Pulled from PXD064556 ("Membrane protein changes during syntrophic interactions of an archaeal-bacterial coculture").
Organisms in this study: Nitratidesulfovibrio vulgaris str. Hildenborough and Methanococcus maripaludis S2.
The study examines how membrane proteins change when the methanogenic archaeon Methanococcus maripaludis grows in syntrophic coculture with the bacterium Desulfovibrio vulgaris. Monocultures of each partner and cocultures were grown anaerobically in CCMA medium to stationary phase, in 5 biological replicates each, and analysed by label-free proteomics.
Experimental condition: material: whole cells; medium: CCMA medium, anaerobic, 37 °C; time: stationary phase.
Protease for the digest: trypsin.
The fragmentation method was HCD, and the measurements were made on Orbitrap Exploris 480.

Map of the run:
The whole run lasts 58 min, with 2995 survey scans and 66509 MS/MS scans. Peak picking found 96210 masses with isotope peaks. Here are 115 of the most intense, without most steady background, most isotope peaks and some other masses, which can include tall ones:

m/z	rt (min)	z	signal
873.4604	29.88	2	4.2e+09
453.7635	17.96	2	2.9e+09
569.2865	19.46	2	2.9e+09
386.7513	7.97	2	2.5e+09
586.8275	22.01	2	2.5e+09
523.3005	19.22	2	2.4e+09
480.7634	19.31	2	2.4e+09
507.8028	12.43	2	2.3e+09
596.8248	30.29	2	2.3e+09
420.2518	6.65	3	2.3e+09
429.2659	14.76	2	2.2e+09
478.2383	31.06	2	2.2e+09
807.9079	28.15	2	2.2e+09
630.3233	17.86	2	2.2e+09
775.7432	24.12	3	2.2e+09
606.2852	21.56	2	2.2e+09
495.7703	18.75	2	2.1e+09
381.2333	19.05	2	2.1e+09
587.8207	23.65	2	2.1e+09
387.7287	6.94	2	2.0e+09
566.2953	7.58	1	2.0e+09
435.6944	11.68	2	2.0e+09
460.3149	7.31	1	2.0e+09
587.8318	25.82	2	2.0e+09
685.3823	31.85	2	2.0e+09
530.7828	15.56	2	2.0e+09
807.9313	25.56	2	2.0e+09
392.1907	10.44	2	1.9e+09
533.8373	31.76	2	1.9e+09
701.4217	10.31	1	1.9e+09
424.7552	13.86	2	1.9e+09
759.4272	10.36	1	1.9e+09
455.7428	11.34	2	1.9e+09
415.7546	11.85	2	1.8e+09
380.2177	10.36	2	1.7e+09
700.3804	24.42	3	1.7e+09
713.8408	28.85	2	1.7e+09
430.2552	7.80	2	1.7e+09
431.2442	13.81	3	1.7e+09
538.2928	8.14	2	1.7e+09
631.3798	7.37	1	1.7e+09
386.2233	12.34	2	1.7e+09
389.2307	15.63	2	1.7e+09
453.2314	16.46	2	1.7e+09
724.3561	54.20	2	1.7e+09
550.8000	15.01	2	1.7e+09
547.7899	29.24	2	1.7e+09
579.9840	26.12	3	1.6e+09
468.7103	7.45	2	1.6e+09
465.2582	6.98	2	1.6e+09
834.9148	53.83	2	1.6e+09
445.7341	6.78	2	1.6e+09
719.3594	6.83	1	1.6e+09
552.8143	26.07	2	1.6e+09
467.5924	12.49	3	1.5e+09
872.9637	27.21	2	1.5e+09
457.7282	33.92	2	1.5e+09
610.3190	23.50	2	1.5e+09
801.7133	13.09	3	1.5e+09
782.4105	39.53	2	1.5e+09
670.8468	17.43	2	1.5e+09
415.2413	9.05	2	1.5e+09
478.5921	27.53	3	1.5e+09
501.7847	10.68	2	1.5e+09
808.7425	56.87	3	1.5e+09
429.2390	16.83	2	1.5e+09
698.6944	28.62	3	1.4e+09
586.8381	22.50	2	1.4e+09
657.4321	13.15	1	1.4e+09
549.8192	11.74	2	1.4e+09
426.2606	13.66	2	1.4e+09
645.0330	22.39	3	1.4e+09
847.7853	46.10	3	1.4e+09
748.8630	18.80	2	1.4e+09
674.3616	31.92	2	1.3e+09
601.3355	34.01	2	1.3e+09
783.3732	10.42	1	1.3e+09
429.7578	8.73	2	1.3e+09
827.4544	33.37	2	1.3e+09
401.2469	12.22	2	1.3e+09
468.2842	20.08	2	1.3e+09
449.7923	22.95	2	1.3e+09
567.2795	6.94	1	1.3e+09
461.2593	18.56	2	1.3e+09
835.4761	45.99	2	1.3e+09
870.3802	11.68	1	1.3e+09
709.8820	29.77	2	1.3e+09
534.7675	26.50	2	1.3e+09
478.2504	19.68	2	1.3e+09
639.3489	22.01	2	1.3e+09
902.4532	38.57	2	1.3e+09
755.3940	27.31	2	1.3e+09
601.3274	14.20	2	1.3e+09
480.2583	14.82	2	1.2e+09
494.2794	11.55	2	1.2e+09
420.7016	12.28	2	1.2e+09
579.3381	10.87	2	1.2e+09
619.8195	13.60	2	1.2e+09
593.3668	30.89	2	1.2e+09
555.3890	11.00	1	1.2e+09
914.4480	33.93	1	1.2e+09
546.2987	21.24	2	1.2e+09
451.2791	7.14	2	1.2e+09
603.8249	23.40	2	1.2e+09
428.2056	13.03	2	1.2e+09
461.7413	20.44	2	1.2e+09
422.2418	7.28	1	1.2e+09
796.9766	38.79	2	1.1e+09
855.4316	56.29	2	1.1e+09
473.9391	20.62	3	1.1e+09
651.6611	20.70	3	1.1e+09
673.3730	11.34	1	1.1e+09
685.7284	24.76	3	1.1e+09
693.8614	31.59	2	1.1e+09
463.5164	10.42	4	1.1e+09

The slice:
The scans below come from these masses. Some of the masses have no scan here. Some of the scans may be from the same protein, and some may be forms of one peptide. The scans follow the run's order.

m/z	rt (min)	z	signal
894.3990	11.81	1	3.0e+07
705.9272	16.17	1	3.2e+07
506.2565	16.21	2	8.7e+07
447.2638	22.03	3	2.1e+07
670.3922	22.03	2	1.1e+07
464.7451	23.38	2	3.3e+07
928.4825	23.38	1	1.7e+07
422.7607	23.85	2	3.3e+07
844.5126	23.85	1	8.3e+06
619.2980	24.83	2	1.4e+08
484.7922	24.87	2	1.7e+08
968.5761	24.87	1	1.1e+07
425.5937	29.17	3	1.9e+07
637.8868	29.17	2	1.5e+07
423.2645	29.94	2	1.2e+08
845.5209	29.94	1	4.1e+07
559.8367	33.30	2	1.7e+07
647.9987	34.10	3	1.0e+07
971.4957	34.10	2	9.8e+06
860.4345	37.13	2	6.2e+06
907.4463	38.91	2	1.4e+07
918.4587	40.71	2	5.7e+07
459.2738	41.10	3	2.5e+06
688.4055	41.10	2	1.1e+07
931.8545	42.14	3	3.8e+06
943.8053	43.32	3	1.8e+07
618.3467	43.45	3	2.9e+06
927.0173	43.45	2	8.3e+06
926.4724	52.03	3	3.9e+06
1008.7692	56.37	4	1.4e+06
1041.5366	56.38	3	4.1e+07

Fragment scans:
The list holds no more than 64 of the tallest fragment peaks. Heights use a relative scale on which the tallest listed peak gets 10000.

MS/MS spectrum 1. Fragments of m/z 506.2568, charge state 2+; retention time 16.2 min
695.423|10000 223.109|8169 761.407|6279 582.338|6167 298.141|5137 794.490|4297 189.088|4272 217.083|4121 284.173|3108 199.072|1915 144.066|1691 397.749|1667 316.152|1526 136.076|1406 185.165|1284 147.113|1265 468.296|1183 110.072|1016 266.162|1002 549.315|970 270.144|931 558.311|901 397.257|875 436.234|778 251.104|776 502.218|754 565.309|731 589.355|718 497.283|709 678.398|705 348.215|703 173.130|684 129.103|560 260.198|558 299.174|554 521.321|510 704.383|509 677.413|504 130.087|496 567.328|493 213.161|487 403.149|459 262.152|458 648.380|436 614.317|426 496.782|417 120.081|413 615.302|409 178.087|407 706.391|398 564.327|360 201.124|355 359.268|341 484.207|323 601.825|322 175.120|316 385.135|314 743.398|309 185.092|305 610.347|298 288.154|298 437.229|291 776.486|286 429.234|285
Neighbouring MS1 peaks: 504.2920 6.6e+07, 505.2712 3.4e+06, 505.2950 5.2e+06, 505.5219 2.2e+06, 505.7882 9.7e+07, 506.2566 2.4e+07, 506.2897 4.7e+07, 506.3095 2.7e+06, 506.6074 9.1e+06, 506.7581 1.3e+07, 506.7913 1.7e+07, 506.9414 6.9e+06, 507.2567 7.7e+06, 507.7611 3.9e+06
Match: SYGDTEVLK 99%
From: Methyl coenzyme M reductase, component A2 (atwA, Q6LZK7, Methanococcus maripaludis)
Peak labels:
223.11	a2
761.41	y7
136.08	imm(Y)
147.11	y1
251.10	b2
589.36	y5
129.10	y1-H2O
260.20	y2
704.38	y6
130.09	y1-NH3
403.15	int GDTE
359.27	y3
743.40	y7-H2O
Probably mixed in: DTVINALHK (2+), giving b2 217.08, y2 284.17, b3 316.15, y3 397.26, b4 429.23, y4 468.30, y5 582.34, b6 614.32, y6 695.42, y7 794.49

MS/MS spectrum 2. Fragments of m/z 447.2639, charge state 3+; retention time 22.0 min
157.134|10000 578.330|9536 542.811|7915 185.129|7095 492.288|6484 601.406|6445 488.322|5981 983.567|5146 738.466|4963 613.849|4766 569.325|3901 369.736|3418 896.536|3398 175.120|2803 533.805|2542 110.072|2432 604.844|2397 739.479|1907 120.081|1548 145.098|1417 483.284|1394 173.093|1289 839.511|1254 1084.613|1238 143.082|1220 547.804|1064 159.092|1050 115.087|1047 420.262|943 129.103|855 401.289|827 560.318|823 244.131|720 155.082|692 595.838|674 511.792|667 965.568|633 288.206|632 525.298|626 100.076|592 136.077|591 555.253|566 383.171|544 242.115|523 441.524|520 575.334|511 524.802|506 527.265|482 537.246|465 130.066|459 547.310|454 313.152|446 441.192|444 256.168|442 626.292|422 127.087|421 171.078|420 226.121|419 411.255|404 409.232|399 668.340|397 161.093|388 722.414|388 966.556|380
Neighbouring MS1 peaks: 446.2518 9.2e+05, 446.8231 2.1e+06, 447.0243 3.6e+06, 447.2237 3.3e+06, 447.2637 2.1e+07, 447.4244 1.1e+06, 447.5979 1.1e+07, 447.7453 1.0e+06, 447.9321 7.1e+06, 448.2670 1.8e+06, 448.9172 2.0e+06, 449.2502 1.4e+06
Match: LAATSGTHLSLLR 99%
From: Pyrroline-5-carboxylate reductase (proC, Q729L8, Nitratidesulfovibrio vulgaris)
Peak labels:
157.13	a2
578.33	y11 2+
542.81	y10 2+
185.13	b2
492.29	y9 2+
601.41	y5
488.32	y4
983.57	y9
738.47	y6
613.85	y12 2+
569.33	y11-H2O 2+
369.74	y6 2+
896.54	y8
175.12	y1
533.81	y10-H2O 2+
110.07	imm(H)
604.84	y12-H2O 2+
145.10	int AT-CO
483.28	y9-H2O 2+
173.09	int AT
839.51	y7
1084.61	y10
143.08	int AA
115.09	int AA-CO
420.26	y7 2+
401.29	y3
244.13	int AAT
155.08	int AT-H2O
288.21	y2
383.17	int SGTH
256.17	b3
226.12	int AAT-H2O
411.26	y7-H2O 2+

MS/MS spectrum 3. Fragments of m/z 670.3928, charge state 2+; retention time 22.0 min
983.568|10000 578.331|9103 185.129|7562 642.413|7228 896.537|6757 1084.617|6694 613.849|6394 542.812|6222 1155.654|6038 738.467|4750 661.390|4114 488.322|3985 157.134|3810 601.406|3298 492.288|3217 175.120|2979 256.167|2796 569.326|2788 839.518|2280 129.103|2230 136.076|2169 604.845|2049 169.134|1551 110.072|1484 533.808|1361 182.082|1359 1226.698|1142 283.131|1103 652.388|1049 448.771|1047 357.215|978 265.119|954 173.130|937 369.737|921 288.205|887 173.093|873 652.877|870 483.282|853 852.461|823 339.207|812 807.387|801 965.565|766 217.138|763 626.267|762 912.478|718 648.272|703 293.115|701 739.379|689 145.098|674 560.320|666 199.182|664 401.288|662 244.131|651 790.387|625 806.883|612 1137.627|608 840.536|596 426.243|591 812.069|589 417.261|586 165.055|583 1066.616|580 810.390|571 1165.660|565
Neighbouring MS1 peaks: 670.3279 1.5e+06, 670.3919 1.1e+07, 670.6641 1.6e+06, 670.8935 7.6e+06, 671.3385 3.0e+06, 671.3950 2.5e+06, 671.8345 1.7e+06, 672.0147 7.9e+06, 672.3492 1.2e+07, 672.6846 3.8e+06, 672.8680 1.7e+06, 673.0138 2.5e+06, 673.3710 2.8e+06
Same neutral mass as scan 2, in a different charge state and at about the same time. Shared peaks include scan 2's y7, y8, y9, y9 2+, y10, y10 2+, y11 2+ and y12 2+.
Match: LAATSGTHLSLLR 99%
From: Pyrroline-5-carboxylate reductase (proC, Q729L8, Nitratidesulfovibrio vulgaris)
Peak labels:
983.57	y9
578.33	y11 2+
185.13	b2
896.54	y8
1084.62	y10
613.85	y12 2+
542.81	y10 2+
1155.65	y11
738.47	y6
661.39	precursor-H2O 2+
488.32	y4
157.13	a2
601.41	y5
492.29	y9 2+
175.12	y1
256.17	b3
569.33	y11-H2O 2+
839.52	y7
604.85	y12-H2O 2+
110.07	imm(H)
533.81	y10-H2O 2+
1226.70	y12
448.77	y8 2+
357.22	b4
369.74	y6 2+
288.21	y2
173.09	int AT
483.28	y9-H2O 2+
852.46	b9
339.21	b4-H2O
965.57	y9-H2O
739.38	b8
145.10	int AT-CO
401.29	y3
244.13	int AAT
1165.66	b12

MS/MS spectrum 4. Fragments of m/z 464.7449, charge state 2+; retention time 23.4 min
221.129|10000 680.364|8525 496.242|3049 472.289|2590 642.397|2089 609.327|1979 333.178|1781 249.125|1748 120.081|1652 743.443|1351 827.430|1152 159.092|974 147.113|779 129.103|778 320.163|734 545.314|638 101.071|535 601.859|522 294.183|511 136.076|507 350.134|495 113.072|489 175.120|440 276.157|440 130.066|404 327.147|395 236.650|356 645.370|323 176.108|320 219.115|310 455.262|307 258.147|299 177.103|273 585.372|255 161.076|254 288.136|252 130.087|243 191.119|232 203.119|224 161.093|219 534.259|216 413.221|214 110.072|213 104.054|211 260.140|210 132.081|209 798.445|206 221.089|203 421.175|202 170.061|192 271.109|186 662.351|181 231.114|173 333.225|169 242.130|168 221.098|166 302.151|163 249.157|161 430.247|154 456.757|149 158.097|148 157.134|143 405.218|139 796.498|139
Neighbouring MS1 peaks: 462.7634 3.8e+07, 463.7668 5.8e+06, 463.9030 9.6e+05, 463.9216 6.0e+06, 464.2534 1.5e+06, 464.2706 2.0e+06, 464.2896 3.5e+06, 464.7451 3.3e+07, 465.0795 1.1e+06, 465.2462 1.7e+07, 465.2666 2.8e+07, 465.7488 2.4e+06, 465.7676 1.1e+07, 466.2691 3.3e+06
Match: TFALYGEK 99%
From: Methyl coenzyme M reductase, component A2 (atwA, Q6LZK7, Methanococcus maripaludis)
Peak labels:
221.13	a2
680.36	y6
496.24	y4
609.33	y5
333.18	y3
249.13	b2
120.08	imm(F)
827.43	y7
147.11	y1
129.10	y1-H2O
320.16	b3
136.08	imm(Y)
350.13	int YGE
276.16	y2
219.12	int FA
258.15	y2-H2O
130.09	y1-NH3
191.12	int FA-CO
662.35	y6-H2O
231.11	b2-H2O
302.15	b3-H2O
405.22	y7-H2O 2+
Probably mixed in: WTGIPVTR (2+), giving y1 175.12, b2 288.14, y4 472.29, y5 585.37, y6 642.40, y7 743.44

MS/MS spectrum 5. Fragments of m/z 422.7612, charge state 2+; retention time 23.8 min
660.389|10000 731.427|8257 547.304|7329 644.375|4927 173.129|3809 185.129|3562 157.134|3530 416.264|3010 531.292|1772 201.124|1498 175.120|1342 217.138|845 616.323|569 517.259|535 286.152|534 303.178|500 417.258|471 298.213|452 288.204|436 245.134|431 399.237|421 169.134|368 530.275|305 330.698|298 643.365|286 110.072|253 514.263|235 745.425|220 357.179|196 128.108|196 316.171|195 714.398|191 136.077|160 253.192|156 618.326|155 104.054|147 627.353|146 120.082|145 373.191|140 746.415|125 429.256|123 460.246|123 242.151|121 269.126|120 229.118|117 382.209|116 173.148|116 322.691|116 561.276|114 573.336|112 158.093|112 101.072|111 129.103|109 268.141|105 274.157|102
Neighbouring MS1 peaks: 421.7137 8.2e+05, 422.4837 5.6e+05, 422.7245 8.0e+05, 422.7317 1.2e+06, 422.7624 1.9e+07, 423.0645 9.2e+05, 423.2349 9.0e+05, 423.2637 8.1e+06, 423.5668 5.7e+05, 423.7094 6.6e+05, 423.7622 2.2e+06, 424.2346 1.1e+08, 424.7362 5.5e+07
Match: IAIMLQR 99%
From: Methyl coenzyme M reductase, component A2 (atwA, Q6LZK7, Methanococcus maripaludis)
Peak labels:
660.39	y5
731.43	y6
547.30	y4
185.13	b2
157.13	a2
416.26	y3
175.12	y1
217.14	int IM-CO
286.15	y2-NH3
303.18	y2
298.21	b3
245.13	int IM
399.24	y3-NH3
530.28	y4-NH3
330.70	y5 2+
643.37	y5-NH3
316.17	int AIM
714.40	y6-NH3
104.05	imm(M)
373.19	int MLQ
429.26	b4
242.15	int LQ
158.09	y1-NH3
101.07	imm(Q)
274.16	y4 2+

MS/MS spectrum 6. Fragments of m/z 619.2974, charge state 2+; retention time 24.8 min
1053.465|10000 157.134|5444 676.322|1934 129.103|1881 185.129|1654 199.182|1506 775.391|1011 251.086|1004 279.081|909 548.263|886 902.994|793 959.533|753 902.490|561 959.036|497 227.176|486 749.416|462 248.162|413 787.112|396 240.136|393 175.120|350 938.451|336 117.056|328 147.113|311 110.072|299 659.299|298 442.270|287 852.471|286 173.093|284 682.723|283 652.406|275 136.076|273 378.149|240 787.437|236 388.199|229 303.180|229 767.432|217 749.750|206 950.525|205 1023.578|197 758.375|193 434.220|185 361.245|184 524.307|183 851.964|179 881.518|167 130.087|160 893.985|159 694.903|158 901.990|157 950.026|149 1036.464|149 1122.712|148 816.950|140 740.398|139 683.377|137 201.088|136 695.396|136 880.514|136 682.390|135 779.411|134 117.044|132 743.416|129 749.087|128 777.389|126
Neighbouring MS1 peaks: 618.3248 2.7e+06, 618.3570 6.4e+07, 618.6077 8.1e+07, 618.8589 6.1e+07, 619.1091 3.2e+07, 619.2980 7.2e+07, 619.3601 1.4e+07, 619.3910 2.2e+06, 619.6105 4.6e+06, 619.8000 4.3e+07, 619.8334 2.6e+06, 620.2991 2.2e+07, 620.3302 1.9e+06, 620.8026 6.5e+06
Match: no confident match
Several fragments fit a peptide of similar m/z: LLAEKLTANEHEKLIDKYLTK (4+), giving y1 147.11, b2 227.18, y2 248.16, y3 361.25, y4 524.31, y5 652.41, y6 767.43, y7 880.51

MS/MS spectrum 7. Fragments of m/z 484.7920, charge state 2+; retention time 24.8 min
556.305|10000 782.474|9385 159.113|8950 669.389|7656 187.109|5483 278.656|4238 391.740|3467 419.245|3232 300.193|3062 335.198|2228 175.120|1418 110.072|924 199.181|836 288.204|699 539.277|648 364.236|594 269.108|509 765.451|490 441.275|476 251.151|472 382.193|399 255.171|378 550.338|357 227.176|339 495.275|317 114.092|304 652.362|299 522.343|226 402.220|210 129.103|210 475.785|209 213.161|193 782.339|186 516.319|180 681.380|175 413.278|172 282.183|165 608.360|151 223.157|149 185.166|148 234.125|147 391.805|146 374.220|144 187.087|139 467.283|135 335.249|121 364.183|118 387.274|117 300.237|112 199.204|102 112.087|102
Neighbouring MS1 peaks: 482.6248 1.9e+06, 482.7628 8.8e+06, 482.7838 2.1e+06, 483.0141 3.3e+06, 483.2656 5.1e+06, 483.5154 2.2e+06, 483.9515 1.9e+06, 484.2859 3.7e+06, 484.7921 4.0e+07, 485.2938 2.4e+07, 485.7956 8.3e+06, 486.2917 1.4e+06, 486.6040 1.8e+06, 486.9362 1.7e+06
Match: SVLLHMLR 99%
From: Methyl coenzyme M reductase, component A2 (atwA, Q6LZK7, Methanococcus maripaludis)
Peak labels:
556.31	y4
782.47	y6
159.11	a2
669.39	y5
187.11	b2
278.66	y4 2+
391.74	y6 2+
419.25	y3
300.19	b3
335.20	y5 2+
175.12	y1
110.07	imm(H)
199.18	int LL-CO
288.20	y2
539.28	y4-NH3
364.24	int LLH
269.11	int HM
765.45	y6-NH3
441.28	y7 2+
251.15	int LH
382.19	int LHM
550.34	b5
227.18	int LL
495.28	int LLHM
652.36	y5-NH3
522.34	a5
402.22	y3-NH3
475.79	precursor-H2O 2+
213.16	int VL
681.38	b6
413.28	b4
282.18	b3-H2O
223.16	int LH-CO
185.17	int VL-CO
112.09	imm(R-NH3)

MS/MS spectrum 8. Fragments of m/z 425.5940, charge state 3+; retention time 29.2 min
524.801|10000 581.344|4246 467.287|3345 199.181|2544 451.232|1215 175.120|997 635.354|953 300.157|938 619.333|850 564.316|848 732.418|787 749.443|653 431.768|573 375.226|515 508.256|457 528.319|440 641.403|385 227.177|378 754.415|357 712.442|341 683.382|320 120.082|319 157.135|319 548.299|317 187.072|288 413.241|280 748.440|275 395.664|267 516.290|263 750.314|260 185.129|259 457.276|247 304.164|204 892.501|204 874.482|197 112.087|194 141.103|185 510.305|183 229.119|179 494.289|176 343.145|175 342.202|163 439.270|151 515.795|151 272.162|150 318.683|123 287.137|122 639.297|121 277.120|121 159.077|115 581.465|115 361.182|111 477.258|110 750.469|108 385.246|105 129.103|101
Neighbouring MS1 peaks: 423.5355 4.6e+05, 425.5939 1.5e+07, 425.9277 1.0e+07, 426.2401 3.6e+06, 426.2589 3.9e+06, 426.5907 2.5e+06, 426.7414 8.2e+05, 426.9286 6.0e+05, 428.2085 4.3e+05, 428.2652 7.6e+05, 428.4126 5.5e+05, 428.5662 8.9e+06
Match: IIDAILAAYRR 99%
From: Pyrroline-5-carboxylate reductase (proC, Q729L8, Nitratidesulfovibrio vulgaris)
Peak labels:
524.80	y9 2+
581.34	y10 2+
467.29	y8 2+
199.18	a2
175.12	y1
300.16	int IDA
619.33	y5-NH3
732.42	y6-NH3
749.44	y6
431.77	y7 2+
375.23	y6 2+
227.18	b2
157.14	int AI-CO
548.30	y4-NH3
187.07	int DA
413.24	b4
516.29	y9-NH3 2+
185.13	int AI
112.09	imm(R-NH3)
229.12	int ID
494.29	y3
342.20	b3
515.80	y9-H2O 2+
318.68	y5 2+
159.08	int DA-CO
477.26	y3-NH3
385.25	a4
Probably mixed in: KINTALALFER (3+), giving y2 304.16, y3 451.23, b4 457.28, b5 528.32, y4 564.32, y5 635.35, b6 641.40, b7 712.44, y6 748.44

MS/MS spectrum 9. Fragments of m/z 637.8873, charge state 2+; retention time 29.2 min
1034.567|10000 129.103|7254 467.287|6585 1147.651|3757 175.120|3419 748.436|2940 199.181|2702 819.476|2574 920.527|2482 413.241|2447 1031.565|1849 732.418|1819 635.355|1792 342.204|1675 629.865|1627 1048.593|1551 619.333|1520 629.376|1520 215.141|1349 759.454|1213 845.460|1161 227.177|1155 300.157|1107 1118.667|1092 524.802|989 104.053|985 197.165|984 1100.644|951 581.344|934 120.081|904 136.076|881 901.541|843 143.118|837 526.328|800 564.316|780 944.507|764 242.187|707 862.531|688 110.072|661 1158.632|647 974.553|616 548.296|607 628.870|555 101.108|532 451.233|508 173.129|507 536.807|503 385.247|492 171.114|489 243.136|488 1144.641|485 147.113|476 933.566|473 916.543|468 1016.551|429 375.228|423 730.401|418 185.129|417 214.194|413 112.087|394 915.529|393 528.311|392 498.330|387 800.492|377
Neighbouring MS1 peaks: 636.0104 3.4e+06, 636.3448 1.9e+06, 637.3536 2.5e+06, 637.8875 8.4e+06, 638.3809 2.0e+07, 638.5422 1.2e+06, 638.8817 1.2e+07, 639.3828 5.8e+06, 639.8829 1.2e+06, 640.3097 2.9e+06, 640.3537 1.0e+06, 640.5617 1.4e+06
Same neutral mass as scan 8, in a different charge state and at about the same time. Recurring here: scan 8's b2, b3, b4, y1, y6 2+, y8 2+, y9 2+ and y10 2+.
Match: IIDAILAAYRR 99%
From: Pyrroline-5-carboxylate reductase (proC, Q729L8, Nitratidesulfovibrio vulgaris)
Peak labels:
467.29	y8 2+
175.12	y1
199.18	a2
413.24	b4
1031.57	y9-NH3
732.42	y6-NH3
342.20	b3
1048.59	y9
619.33	y5-NH3
629.38	precursor-NH3 2+
227.18	b2
300.16	int IDA
524.80	y9 2+
1100.64	b10
581.34	y10 2+
136.08	imm(Y)
526.33	b5
862.53	y7
548.30	y4-NH3
385.25	a4
1144.64	y10-NH3
933.57	y8
916.54	y8-NH3
375.23	y6 2+
112.09	imm(R-NH3)
498.33	a5
Probably mixed in: KINTALALFER (2+), giving b2 242.19, y3 451.23, y4 564.32, y5 635.36, y6 748.44, y7 819.48, y8 920.53, y9 1034.57, y10 1147.65

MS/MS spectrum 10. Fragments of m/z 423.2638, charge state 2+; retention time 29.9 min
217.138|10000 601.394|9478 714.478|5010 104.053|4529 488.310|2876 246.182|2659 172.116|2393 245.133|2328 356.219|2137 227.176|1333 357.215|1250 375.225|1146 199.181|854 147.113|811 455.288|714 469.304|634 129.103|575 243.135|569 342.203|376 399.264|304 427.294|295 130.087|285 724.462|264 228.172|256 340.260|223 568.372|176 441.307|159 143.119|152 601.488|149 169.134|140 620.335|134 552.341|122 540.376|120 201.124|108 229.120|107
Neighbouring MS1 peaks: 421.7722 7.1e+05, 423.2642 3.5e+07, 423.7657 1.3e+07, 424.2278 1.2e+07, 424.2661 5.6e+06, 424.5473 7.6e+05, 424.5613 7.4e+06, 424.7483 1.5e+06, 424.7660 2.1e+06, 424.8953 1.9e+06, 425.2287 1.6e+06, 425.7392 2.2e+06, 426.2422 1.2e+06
Match: MLLLEVK 99%
From: Methyl coenzyme M reductase, component A2 (atwA, Q6LZK7, Methanococcus maripaludis)
Peak labels:
217.14	a2
601.39	y5
714.48	y6
104.05	imm(M)
488.31	y4
246.18	y2
245.13	b2
356.22	int LLE
227.18	int LL
357.22	y3-H2O
375.23	y3
199.18	int LL-CO
147.11	y1
455.29	int LLEV
469.30	int LLLE
129.10	y1-H2O
243.14	int LE
342.20	int LEV
130.09	y1-NH3
228.17	y2-H2O
340.26	int LLL
201.12	int EV-CO
229.12	int EV

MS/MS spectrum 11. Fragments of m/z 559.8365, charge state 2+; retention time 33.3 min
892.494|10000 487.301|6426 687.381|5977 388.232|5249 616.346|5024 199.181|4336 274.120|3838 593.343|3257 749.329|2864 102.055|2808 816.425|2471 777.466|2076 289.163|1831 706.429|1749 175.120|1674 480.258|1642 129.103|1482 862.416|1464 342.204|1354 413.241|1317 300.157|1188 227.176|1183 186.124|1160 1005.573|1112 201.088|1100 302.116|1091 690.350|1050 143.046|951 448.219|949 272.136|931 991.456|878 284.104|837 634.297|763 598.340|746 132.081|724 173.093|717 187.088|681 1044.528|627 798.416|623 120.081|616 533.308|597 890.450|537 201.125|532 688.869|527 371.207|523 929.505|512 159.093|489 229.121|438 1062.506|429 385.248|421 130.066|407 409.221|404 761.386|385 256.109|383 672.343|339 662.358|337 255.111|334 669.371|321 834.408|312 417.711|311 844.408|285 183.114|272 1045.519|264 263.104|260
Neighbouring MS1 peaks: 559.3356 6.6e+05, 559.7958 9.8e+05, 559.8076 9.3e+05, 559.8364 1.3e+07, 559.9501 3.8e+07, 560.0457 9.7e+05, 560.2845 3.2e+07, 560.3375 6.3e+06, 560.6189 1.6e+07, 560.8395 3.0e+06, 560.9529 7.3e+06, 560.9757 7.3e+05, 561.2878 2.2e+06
Relative to scan 9, the neutral mass is about 156.10 Da lighter. Shared peaks include that scan's b2, b3, b4 and y1. Shifted by that mass: that scan's y7 to 706.43 (y6 here), y8 to 777.47 (y7 here), y9 to 892.49 (y8 here).
Match: IIDAILAAYR 99%
From: Pyrroline-5-carboxylate reductase (proC, Q729L8, Nitratidesulfovibrio vulgaris)
Peak labels:
892.49	y8
199.18	a2
593.34	y5
777.47	y7
706.43	y6
175.12	y1
480.26	y4
342.20	b3
413.24	b4
300.16	int IDA
227.18	b2
1005.57	y9
385.25	a4
409.22	y3
Probably mixed in: DWGKFDIEAEVVNR (3+), giving y2 289.16, b2 302.12, y3 388.23, y4 487.30, y5 616.35, b5 634.30, y6 687.38, b6 749.33, y7 816.43, b7 862.42, y8 929.51, b8 991.46

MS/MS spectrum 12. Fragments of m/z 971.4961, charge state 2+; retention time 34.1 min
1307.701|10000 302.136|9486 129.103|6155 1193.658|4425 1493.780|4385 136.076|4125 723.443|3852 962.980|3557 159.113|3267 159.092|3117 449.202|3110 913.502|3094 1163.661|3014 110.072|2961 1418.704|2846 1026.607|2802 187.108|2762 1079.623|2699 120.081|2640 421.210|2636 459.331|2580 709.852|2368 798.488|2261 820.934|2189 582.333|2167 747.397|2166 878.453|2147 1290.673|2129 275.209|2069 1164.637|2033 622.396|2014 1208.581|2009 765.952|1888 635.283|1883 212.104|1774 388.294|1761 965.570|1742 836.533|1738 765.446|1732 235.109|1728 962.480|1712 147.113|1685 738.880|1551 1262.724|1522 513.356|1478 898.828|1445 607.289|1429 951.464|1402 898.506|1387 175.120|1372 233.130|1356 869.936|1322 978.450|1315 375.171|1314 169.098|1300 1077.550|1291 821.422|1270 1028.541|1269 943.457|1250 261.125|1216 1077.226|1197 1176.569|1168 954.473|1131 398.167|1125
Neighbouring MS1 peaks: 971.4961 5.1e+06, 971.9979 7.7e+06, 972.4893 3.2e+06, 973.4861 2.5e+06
Match: SVDFWNNNEITYALKK 99%
From: Methyl coenzyme M reductase, component A2 (atwA, Q6LZK7, Methanococcus maripaludis)
Peak labels:
1307.70	y11
302.14	b3
129.10	y1-H2O
1193.66	y10
1493.78	y12
136.08	imm(Y)
723.44	y6
962.98	precursor-NH3 2+
159.11	a2
159.09	imm(W)
449.20	b4
187.11	b2
1079.62	y9
120.08	imm(F)
421.21	a4
459.33	y4
820.93	y13 2+
747.40	y12 2+
1290.67	y11-NH3
275.21	y2
622.40	y5
635.28	b5
388.29	y3
965.57	y8
836.53	y7
235.11	int YA
962.48	precursor-H2O 2+
147.11	y1
738.88	y12-NH3 2+
607.29	a5
869.94	y14-NH3 2+
169.10	b2-H2O
Probably mixed in: YPNYDFEQMPMRPALTPDGQPAVVHLDIGDRPLK (4+), giving b2 261.13, b3 375.17, y4 513.36, y7 798.49, y10 1163.66, y11 1262.72

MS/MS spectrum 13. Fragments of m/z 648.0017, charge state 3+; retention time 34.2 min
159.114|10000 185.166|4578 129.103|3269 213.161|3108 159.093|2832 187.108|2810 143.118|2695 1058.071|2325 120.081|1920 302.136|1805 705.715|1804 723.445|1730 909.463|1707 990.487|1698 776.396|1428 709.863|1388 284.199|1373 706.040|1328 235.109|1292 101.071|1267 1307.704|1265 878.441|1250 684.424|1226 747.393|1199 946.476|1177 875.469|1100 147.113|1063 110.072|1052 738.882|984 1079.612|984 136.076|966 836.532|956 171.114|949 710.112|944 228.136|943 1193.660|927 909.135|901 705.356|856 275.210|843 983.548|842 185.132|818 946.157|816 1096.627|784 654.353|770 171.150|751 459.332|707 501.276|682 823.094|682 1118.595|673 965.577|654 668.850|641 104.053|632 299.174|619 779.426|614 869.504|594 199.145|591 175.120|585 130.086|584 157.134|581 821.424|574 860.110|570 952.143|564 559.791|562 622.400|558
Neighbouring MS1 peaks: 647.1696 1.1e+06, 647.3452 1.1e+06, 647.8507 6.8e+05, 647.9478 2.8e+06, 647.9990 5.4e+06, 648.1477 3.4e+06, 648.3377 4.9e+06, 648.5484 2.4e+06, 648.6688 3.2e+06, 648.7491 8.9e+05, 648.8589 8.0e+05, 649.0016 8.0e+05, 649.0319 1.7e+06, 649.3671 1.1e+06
Same neutral mass as scan 12, at another charge and at about the same time. Recurring here: scan 12's y5, y6, y7, y8, y9, y10, y11 and y12 2+.
Match: SVDFWNNNEITYALKK 99%
From: Methyl coenzyme M reductase, component A2 (atwA, Q6LZK7, Methanococcus maripaludis)
Peak labels:
159.11	a2
129.10	y1-H2O
159.09	imm(W)
187.11	b2
120.08	imm(F)
302.14	b3
723.45	y6
235.11	int YA
1307.70	y11
878.44	y14 2+
747.39	y12 2+
147.11	y1
738.88	y12-NH3 2+
1079.61	y9
136.08	imm(Y)
836.53	y7
1193.66	y10
275.21	y2
654.35	y11 2+
459.33	y4
965.58	y8
130.09	y1-NH3
622.40	y5
Probably mixed in: VLAVQMQDVHPPKEVIDAFKDVASAREDK (5+), giving b2 213.16, b3 284.20, y6 705.36, y7 776.40, y8 875.47, y9 990.49

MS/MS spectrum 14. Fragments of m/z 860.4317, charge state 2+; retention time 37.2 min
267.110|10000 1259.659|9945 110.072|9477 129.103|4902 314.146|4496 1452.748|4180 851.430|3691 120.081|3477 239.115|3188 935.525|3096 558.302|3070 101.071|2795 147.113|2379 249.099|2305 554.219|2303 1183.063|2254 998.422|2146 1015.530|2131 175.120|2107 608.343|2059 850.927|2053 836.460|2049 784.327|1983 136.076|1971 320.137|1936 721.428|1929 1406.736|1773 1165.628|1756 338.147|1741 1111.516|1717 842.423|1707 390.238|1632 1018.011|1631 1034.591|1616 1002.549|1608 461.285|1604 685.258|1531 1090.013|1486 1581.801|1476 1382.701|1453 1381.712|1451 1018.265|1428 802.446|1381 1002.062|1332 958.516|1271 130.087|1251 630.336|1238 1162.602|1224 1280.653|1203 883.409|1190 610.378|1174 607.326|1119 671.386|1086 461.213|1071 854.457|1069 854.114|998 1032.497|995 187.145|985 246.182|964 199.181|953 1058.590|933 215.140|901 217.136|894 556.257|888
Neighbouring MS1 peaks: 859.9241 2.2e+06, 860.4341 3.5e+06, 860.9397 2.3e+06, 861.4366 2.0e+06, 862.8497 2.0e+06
Match: HEATDMVVDLFAGSVK as its M+1 isotope 99%
From: Pyrroline-5-carboxylate reductase (proC, Q729L8, Nitratidesulfovibrio vulgaris)
Peak labels:
267.11	b2
110.07	imm(H)
129.10	y1-H2O
1452.75	y14
851.43	precursor-H2O 2+ isotope
120.08	imm(F)
239.12	a2
935.53	y9
147.11	y1
249.10	b2-H2O
554.22	b5
998.42	b9
608.34	y6
850.93	precursor-H2O 2+
836.46	y8
784.33	b7
320.14	b3-H2O
721.43	y7
1165.63	y11
338.15	b3
1111.52	b10
390.24	y4
1034.59	y10
685.26	b6
1581.80	y15
1381.71	y13
130.09	y1-NH3
1280.65	y12
883.41	b8
246.18	y2
556.26	b10 2+

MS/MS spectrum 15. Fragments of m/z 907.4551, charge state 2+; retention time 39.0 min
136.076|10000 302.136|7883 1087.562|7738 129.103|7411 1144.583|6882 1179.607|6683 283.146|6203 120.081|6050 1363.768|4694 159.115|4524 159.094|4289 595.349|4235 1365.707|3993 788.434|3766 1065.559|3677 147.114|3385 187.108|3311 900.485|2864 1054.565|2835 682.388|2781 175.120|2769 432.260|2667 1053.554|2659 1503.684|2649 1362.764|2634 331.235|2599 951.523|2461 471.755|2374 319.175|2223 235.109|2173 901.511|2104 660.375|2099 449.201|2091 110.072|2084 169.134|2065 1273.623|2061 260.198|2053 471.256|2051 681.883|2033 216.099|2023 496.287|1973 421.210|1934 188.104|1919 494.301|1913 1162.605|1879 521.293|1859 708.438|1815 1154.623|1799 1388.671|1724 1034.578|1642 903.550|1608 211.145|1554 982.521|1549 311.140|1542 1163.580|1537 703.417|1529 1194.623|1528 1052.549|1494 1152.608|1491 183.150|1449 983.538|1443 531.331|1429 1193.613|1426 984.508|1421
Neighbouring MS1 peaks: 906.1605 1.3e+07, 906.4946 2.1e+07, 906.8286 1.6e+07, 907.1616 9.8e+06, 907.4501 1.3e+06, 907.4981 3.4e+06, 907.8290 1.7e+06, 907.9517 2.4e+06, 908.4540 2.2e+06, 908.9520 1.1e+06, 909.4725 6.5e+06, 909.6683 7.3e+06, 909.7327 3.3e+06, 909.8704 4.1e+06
Relative to scan 12, the neutral mass is about 128.08 Da lighter. The peaks in common include that scan's b2, b3, b4 and y1. Moved by the same mass: that scan's y6 to 595.35 (y5 here), y7 to 708.44 (y6 here), y9 to 951.52 (y8 here), y10 to 1065.56 (y9 here), y11 to 1179.61 (y10 here).
Match: SVDFWNNNEITYALK 90%
From: Methyl coenzyme M reductase, component A2 (atwA, Q6LZK7, Methanococcus maripaludis)
Peak labels:
136.08	imm(Y)
302.14	b3
129.10	y1-H2O
1179.61	y10
120.08	imm(F)
159.12	a2
159.09	imm(W)
595.35	y5
1065.56	y9
147.11	y1
187.11	b2
331.24	y3
951.52	y8
449.20	b4
260.20	y2
421.21	a4
494.30	y4
708.44	y6

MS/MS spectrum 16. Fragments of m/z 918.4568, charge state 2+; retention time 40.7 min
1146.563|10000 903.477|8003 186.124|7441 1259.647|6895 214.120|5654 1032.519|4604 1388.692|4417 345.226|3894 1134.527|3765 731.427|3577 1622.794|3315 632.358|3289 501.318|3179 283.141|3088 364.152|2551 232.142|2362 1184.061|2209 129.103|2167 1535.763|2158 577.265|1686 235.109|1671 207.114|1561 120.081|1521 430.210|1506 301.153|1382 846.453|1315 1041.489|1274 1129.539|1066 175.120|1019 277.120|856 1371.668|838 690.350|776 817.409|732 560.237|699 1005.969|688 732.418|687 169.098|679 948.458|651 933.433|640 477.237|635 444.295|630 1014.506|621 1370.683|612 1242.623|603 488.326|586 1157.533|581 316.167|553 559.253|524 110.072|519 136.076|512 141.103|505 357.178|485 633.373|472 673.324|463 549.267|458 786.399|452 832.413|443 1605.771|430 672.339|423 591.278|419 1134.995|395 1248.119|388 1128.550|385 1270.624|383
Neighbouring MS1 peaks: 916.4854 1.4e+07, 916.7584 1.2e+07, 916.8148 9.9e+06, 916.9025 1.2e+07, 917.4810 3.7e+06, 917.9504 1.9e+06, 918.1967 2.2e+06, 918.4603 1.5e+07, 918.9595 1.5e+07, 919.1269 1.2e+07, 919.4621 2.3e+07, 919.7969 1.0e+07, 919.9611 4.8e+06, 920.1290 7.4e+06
Match: NVSFELNEGDVMGVLGR 99%
From: Methyl coenzyme M reductase, component A2 (atwA, Q6LZK7, Methanococcus maripaludis)
Peak labels:
1146.56	y11
903.48	y9
186.12	a2
1259.65	y12
214.12	b2
1032.52	y10
1388.69	y13
345.23	y3
731.43	y7
1622.79	y15
632.36	y6
501.32	y5
283.14	b3-H2O
364.15	int SFE
232.14	y2
1535.76	y14
577.27	b5
235.11	int SF
207.11	int SF-CO
120.08	imm(F)
430.21	b4-H2O
301.15	b3
846.45	y8
1129.54	y11-NH3
175.12	y1
277.12	int FE
1371.67	y13-NH3
690.35	b6
560.24	b5-NH3
933.43	b8
477.24	int SFEL
444.30	y4
1014.51	y10-H2O
1370.68	y13-H2O
1242.62	y12-NH3
559.25	b5-H2O
357.18	int ELN
673.32	b6-NH3
549.27	a5
1605.77	y15-NH3
672.34	b6-H2O
1128.55	y11-H2O

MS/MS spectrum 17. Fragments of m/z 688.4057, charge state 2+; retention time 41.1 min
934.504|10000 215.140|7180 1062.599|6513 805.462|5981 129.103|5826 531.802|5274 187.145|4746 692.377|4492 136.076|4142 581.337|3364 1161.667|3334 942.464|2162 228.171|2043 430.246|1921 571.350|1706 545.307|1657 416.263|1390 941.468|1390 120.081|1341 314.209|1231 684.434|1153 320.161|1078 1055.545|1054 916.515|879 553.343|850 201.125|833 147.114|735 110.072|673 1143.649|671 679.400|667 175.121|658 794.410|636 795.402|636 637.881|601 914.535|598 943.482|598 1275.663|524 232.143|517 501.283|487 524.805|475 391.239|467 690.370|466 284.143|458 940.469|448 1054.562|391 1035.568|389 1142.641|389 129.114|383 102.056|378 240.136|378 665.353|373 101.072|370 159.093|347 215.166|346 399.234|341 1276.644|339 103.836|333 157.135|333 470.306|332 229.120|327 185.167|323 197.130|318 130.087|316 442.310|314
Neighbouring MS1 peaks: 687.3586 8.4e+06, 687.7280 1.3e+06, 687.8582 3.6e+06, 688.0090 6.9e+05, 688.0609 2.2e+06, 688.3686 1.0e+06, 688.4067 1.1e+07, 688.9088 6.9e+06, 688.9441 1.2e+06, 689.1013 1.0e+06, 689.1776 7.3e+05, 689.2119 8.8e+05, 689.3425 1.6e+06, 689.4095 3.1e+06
Match: TLVKELFEALGR 99%
From: Pyrroline-5-carboxylate reductase (proC, Q729L8, Nitratidesulfovibrio vulgaris)
Peak labels:
934.50	y8
215.14	b2
1062.60	y9
805.46	y7
531.80	y9 2+
187.15	a2
692.38	y6
581.34	y10 2+
1161.67	y10
228.17	int VK
571.35	b5
545.31	y5
416.26	y4
120.08	imm(F)
314.21	b3
684.43	b6
553.34	b5-H2O
1143.65	y10-H2O
679.40	precursor-H2O 2+
175.12	y1
637.88	y11 2+
232.14	y2
129.11	imm(R)
102.06	imm(E)
399.23	y4-NH3
197.13	b2-H2O

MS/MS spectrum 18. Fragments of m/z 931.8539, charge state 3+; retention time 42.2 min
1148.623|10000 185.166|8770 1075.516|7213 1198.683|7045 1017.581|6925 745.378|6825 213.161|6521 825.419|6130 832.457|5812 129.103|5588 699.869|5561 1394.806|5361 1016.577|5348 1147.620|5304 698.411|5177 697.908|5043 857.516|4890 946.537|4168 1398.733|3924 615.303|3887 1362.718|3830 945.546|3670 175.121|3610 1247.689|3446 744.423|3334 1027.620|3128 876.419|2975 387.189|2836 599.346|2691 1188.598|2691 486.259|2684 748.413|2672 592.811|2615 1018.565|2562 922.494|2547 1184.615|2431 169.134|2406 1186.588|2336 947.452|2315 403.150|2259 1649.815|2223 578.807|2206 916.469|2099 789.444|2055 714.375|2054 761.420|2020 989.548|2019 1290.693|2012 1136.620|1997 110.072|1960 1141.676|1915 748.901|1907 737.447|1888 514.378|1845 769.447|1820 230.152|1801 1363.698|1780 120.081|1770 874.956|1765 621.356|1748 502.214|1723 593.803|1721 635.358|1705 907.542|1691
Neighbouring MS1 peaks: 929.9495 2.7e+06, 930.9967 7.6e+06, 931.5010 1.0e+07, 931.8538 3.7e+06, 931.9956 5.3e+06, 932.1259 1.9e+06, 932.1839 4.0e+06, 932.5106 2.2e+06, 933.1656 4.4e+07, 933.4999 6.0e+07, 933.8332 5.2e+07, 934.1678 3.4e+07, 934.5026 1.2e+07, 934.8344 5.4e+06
Match: ASDIVLVAVKPGQVGAVLGAAMPELDSGK as its M+1 isotope 90%
From: Pyrroline-5-carboxylate reductase (proC, Q729L8, Nitratidesulfovibrio vulgaris)
Peak labels:
1075.52	y11
745.38	y7
129.10	y1-H2O
698.41	b7
876.42	y8
387.19	b4
599.35	b6
1188.60	y12
486.26	b5
947.45	y9
748.90	y16-H2O 2+
769.45	b8
Probably mixed in: VITKLEDHYGIEPVGNGLLDDLLLR (3+), giving y1 175.12, b2 213.16, y4 514.38, y7 857.52, y9 1027.62, y11 1198.68, y13 1394.81, b12 1398.73

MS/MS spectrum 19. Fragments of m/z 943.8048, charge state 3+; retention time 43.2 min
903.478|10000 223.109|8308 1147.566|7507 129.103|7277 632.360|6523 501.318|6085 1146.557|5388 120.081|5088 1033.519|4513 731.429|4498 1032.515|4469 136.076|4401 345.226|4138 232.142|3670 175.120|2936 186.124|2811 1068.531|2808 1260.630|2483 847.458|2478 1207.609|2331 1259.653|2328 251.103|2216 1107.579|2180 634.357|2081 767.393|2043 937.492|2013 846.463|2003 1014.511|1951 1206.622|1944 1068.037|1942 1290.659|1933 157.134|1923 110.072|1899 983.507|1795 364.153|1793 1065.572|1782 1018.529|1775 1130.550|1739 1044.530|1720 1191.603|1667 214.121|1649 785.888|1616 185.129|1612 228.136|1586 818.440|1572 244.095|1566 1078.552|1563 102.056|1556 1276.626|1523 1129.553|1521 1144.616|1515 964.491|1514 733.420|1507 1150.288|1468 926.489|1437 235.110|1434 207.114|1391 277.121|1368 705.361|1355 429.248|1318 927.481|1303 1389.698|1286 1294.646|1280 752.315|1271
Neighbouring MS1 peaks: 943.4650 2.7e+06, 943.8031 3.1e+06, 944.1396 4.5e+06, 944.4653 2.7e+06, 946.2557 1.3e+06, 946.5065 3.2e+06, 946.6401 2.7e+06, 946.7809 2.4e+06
Match: SYGDTEVLKNVSFELNEGDVMGVLGR as its M+1 isotope 75%; or SYGDTEVLKN[+0.9840]VSFELNEGDVMGVLGR 20%
From: Methyl coenzyme M reductase, component A2 (atwA, Q6LZK7, Methanococcus maripaludis)
Peak labels, taking the likeliest candidate:
903.48	y9
223.11	a2
1147.57	y11 isotope
632.36	y6
501.32	y5
1146.56	y11
120.08	imm(F)
1033.52	y10 isotope
731.43	y7
1032.52	y10
136.08	imm(Y)
345.23	y3
232.14	y2
175.12	y1
186.12	int NV-CO
1259.65	y12
251.10	b2
846.46	y8
1014.51	y10-H2O
1206.62	b11
364.15	int SFE
214.12	int NV
228.14	int LN
244.10	int NE
102.06	imm(E)
1276.63	b12-NH3
235.11	int SF
207.11	int SF-CO
277.12	int FE
429.25	int KNVS
752.32	b7

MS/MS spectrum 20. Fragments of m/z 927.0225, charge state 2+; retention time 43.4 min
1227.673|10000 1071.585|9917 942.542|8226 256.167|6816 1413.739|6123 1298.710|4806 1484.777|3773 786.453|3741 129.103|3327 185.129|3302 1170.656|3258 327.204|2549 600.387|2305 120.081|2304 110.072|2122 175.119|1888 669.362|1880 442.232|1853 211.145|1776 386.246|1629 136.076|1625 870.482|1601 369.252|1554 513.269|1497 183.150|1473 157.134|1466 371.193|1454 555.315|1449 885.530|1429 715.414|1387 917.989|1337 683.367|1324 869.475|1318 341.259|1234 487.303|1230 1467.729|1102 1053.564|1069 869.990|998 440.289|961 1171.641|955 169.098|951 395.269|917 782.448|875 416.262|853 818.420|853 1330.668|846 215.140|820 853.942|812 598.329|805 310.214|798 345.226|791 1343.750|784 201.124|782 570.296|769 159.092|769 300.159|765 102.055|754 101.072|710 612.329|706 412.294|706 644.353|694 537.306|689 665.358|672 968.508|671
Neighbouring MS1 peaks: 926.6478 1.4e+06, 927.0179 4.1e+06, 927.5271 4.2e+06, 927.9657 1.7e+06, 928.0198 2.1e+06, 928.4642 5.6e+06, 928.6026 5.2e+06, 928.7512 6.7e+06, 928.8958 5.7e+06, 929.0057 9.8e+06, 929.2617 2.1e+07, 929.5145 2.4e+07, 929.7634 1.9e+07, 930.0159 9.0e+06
Match: LAALADAGVEGVADIAAAVR 90%
From: Pyrroline-5-carboxylate reductase (proC, Q729L8, Nitratidesulfovibrio vulgaris)
Peak labels:
1227.67	y13
1071.59	y11
942.54	y10
256.17	b3
1413.74	y15
1298.71	y14
1484.78	y16
786.45	y8
185.13	b2
1170.66	y12
327.20	int AALA
600.39	y6
175.12	y1
870.48	y19 2+
369.25	b4
157.13	a2
371.19	int ALAD
555.32	b6
885.53	y9
715.41	y7
683.37	b8
341.26	a4
487.30	y5
1053.56	y11-H2O
440.29	b5
782.45	b9
416.26	y4
345.23	y3
300.16	int LAD
102.06	imm(E)
412.29	a5
537.31	b6-H2O
665.36	b8-H2O
968.51	b11

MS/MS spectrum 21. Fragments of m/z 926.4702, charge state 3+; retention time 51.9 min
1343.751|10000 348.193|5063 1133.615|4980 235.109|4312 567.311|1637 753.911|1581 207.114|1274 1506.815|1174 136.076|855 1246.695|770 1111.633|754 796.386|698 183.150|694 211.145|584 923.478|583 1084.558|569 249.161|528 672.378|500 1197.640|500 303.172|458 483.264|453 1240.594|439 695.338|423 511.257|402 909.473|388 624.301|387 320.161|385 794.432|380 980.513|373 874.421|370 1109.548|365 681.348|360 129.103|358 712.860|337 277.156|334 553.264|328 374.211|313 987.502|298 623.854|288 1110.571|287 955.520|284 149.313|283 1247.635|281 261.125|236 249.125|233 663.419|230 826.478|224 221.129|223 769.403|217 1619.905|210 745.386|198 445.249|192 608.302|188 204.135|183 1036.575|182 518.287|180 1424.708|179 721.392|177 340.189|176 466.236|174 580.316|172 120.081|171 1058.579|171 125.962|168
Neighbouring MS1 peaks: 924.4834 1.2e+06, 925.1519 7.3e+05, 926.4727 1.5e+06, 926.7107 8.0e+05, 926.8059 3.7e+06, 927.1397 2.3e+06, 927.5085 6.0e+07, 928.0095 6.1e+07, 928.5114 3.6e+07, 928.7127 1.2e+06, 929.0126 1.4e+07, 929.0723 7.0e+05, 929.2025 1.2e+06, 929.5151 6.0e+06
Match: TFALYGEKTVAENIMEALTAAGYEGK 90%
From: Methyl coenzyme M reductase, component A2 (atwA, Q6LZK7, Methanococcus maripaludis)
Peak labels:
136.08	imm(Y)
796.39	y8
1240.59	y12
695.34	y7
909.47	y9
624.30	y6
320.16	b3
980.51	y10
1109.55	y11
129.10	y1-H2O
712.86	b13 2+
553.26	y5
249.13	b2
221.13	a2
769.40	b14 2+
204.14	y2
1424.71	b13
120.08	imm(F)

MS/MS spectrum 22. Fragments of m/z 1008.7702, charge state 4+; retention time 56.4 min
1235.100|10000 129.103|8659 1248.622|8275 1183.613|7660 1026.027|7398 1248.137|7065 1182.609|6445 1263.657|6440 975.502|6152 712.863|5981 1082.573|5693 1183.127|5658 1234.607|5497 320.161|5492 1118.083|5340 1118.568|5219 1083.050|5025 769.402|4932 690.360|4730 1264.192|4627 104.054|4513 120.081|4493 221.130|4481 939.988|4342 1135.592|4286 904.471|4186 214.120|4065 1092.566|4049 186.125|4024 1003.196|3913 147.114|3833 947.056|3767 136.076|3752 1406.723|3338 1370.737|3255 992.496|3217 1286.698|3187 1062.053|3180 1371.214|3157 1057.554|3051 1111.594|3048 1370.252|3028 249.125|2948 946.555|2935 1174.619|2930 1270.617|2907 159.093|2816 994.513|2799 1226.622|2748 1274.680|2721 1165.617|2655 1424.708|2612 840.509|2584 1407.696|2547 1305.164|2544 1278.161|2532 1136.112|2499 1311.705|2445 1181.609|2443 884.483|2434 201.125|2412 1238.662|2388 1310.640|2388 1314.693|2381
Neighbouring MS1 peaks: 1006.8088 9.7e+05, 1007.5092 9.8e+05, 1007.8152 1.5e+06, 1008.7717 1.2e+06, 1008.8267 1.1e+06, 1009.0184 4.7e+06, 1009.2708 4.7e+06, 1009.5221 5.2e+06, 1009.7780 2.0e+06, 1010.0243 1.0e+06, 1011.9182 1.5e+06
Compared with scan 21, the neutral mass is about 1254.66 Da heavier. Shared peaks include scan 21's b2, b3, b13, b13 2+ and b14 2+.
Match: TFALYGEKTVAENIMEALTAAGYEGKDATEWALNLIK 90%
From: Methyl coenzyme M reductase, component A2 (atwA, Q6LZK7, Methanococcus maripaludis)
Peak labels:
129.10	y1-H2O
1026.03	y19 2+
1248.14	y23 2+
1182.61	y22 2+
975.50	y18 2+
712.86	b13 2+
1082.57	y20 2+
320.16	b3
1118.08	y21 2+
769.40	b14 2+
104.05	imm(M)
120.08	imm(F)
221.13	a2
939.99	y17 2+
904.47	y16 2+
1092.57	b10-H2O
186.13	int GK
147.11	y1
136.08	imm(Y)
249.13	b2
159.09	imm(W)
1424.71	b13
840.51	y7-NH3
1407.70	b13-NH3
1181.61	b11
201.13	int TV

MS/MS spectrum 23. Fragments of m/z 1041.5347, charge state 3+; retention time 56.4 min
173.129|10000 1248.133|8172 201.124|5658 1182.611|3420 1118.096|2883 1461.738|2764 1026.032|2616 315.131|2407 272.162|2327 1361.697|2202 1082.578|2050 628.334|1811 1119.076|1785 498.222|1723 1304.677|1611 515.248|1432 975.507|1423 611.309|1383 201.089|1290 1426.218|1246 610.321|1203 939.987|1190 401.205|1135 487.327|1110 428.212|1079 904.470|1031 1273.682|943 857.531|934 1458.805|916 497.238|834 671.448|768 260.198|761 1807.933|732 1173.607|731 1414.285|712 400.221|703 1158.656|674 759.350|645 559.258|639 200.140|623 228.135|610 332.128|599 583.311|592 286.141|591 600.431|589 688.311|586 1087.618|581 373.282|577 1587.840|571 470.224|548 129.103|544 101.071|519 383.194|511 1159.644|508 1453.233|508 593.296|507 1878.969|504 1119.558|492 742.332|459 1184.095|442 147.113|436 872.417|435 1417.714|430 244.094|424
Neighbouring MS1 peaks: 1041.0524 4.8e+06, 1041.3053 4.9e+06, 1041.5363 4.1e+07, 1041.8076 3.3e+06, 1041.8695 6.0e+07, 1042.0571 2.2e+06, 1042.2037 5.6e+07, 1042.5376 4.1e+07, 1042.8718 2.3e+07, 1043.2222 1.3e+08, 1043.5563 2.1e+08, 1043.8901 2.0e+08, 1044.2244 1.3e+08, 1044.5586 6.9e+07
Compared with scan 22, the neutral mass is about 909.47 Da lighter. Shared peaks include that scan's y16 2+, y17 2+, y18 2+, y19 2+, y20 2+, y21 2+, y22 2+ and y23 2+. Shifted by that mass: that scan's b13 to 515.25 (b5 here).
Match: TVAENIMEALTAAGYEGKDATEWALNLIK 99%
From: Methyl coenzyme M reductase, component A2 (atwA, Q6LZK7, Methanococcus maripaludis)
Peak labels:
173.13	a2
1248.13	y23 2+
201.12	b2
1182.61	y22 2+
1118.10	y21 2+
1461.74	y27 2+
1026.03	y19 2+
315.13	int AEN
272.16	b3
1361.70	y25 2+
1082.58	y20 2+
628.33	b6
498.22	b5-NH3
1304.68	y24 2+
515.25	b5
975.51	y18 2+
611.31	b6-NH3
201.09	int AE
1426.22	y26 2+
610.32	b6-H2O
939.99	y17 2+
401.21	b4
487.33	y4
428.21	int AENI
904.47	y16 2+
1273.68	y11
857.53	y7
1458.81	y13
497.24	b5-H2O
671.45	y6
260.20	y2
1807.93	y16
1173.61	y22-H2O 2+
1158.66	y10
200.14	int NI-CO
228.14	int NI
332.13	int MEA
1087.62	y9
373.28	y3
1587.84	y14
129.10	y1-H2O
383.19	b4-H2O
1453.23	y27-NH3 2+
1878.97	y17
147.11	y1
1417.71	y26-NH3 2+
244.09	int EN

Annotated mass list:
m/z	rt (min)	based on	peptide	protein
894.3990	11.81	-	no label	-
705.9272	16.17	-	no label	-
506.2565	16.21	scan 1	SYGDTEVLK	atwA
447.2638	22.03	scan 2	LAATSGTHLSLLR	proC
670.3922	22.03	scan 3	LAATSGTHLSLLR	proC
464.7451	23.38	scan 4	TFALYGEK	atwA
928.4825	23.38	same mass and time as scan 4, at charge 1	TFALYGEK	atwA
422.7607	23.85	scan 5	IAIMLQR	atwA
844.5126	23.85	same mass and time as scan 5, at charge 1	IAIMLQR	atwA
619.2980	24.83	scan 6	no label	-
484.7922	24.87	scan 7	SVLLHMLR	atwA
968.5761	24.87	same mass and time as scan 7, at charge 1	SVLLHMLR	atwA
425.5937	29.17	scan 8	IIDAILAAYRR	proC
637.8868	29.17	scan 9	IIDAILAAYRR	proC
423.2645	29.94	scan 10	MLLLEVK	atwA
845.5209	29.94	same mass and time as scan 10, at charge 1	MLLLEVK	atwA
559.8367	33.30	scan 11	IIDAILAAYR	proC
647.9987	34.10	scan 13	SVDFWNNNEITYALKK	atwA
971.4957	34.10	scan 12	SVDFWNNNEITYALKK	atwA
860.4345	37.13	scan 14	HEATDMVVDLFAGSVK as its M+1 isotope	proC
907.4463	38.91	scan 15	SVDFWNNNEITYALK	atwA
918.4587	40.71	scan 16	NVSFELNEGDVMGVLGR	atwA
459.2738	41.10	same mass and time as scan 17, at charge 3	TLVKELFEALGR	proC
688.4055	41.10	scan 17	TLVKELFEALGR	proC
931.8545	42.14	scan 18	ASDIVLVAVKPGQVGAVLGAAMPELDSGK as its M+1 isotope	proC
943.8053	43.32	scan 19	SYGDTEVLKNVSFELNEGDVMGVLGR as its M+1 isotope (uncertain)	atwA
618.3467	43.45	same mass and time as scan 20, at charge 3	LAALADAGVEGVADIAAAVR	proC
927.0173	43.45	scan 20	LAALADAGVEGVADIAAAVR	proC
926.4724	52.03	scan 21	TFALYGEKTVAENIMEALTAAGYEGK	atwA
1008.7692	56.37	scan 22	TFALYGEKTVAENIMEALTAAGYEGKDATEWALNLIK	atwA
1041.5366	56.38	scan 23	TVAENIMEALTAAGYEGKDATEWALNLIK	atwA

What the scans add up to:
- Scans 1, 4, 5, 7, 10, 12, 13, 15, 16, 19, 21, 22 and 23: 12 peptides of Methyl coenzyme M reductase, component A2 (atwA, Q6LZK7, Methanococcus maripaludis). These scans cover residues 1-7, 12-37, 43-50, 95-110 and 112-155 of its 531 residues.
- Scans 2, 3, 8, 9, 11, 14, 17, 18 and 20: 7 peptides of Pyrroline-5-carboxylate reductase (proC, Q729L8, Nitratidesulfovibrio vulgaris). These scans cover residues 39-87, 142-153, 195-223 and 249-259 of its 265 residues.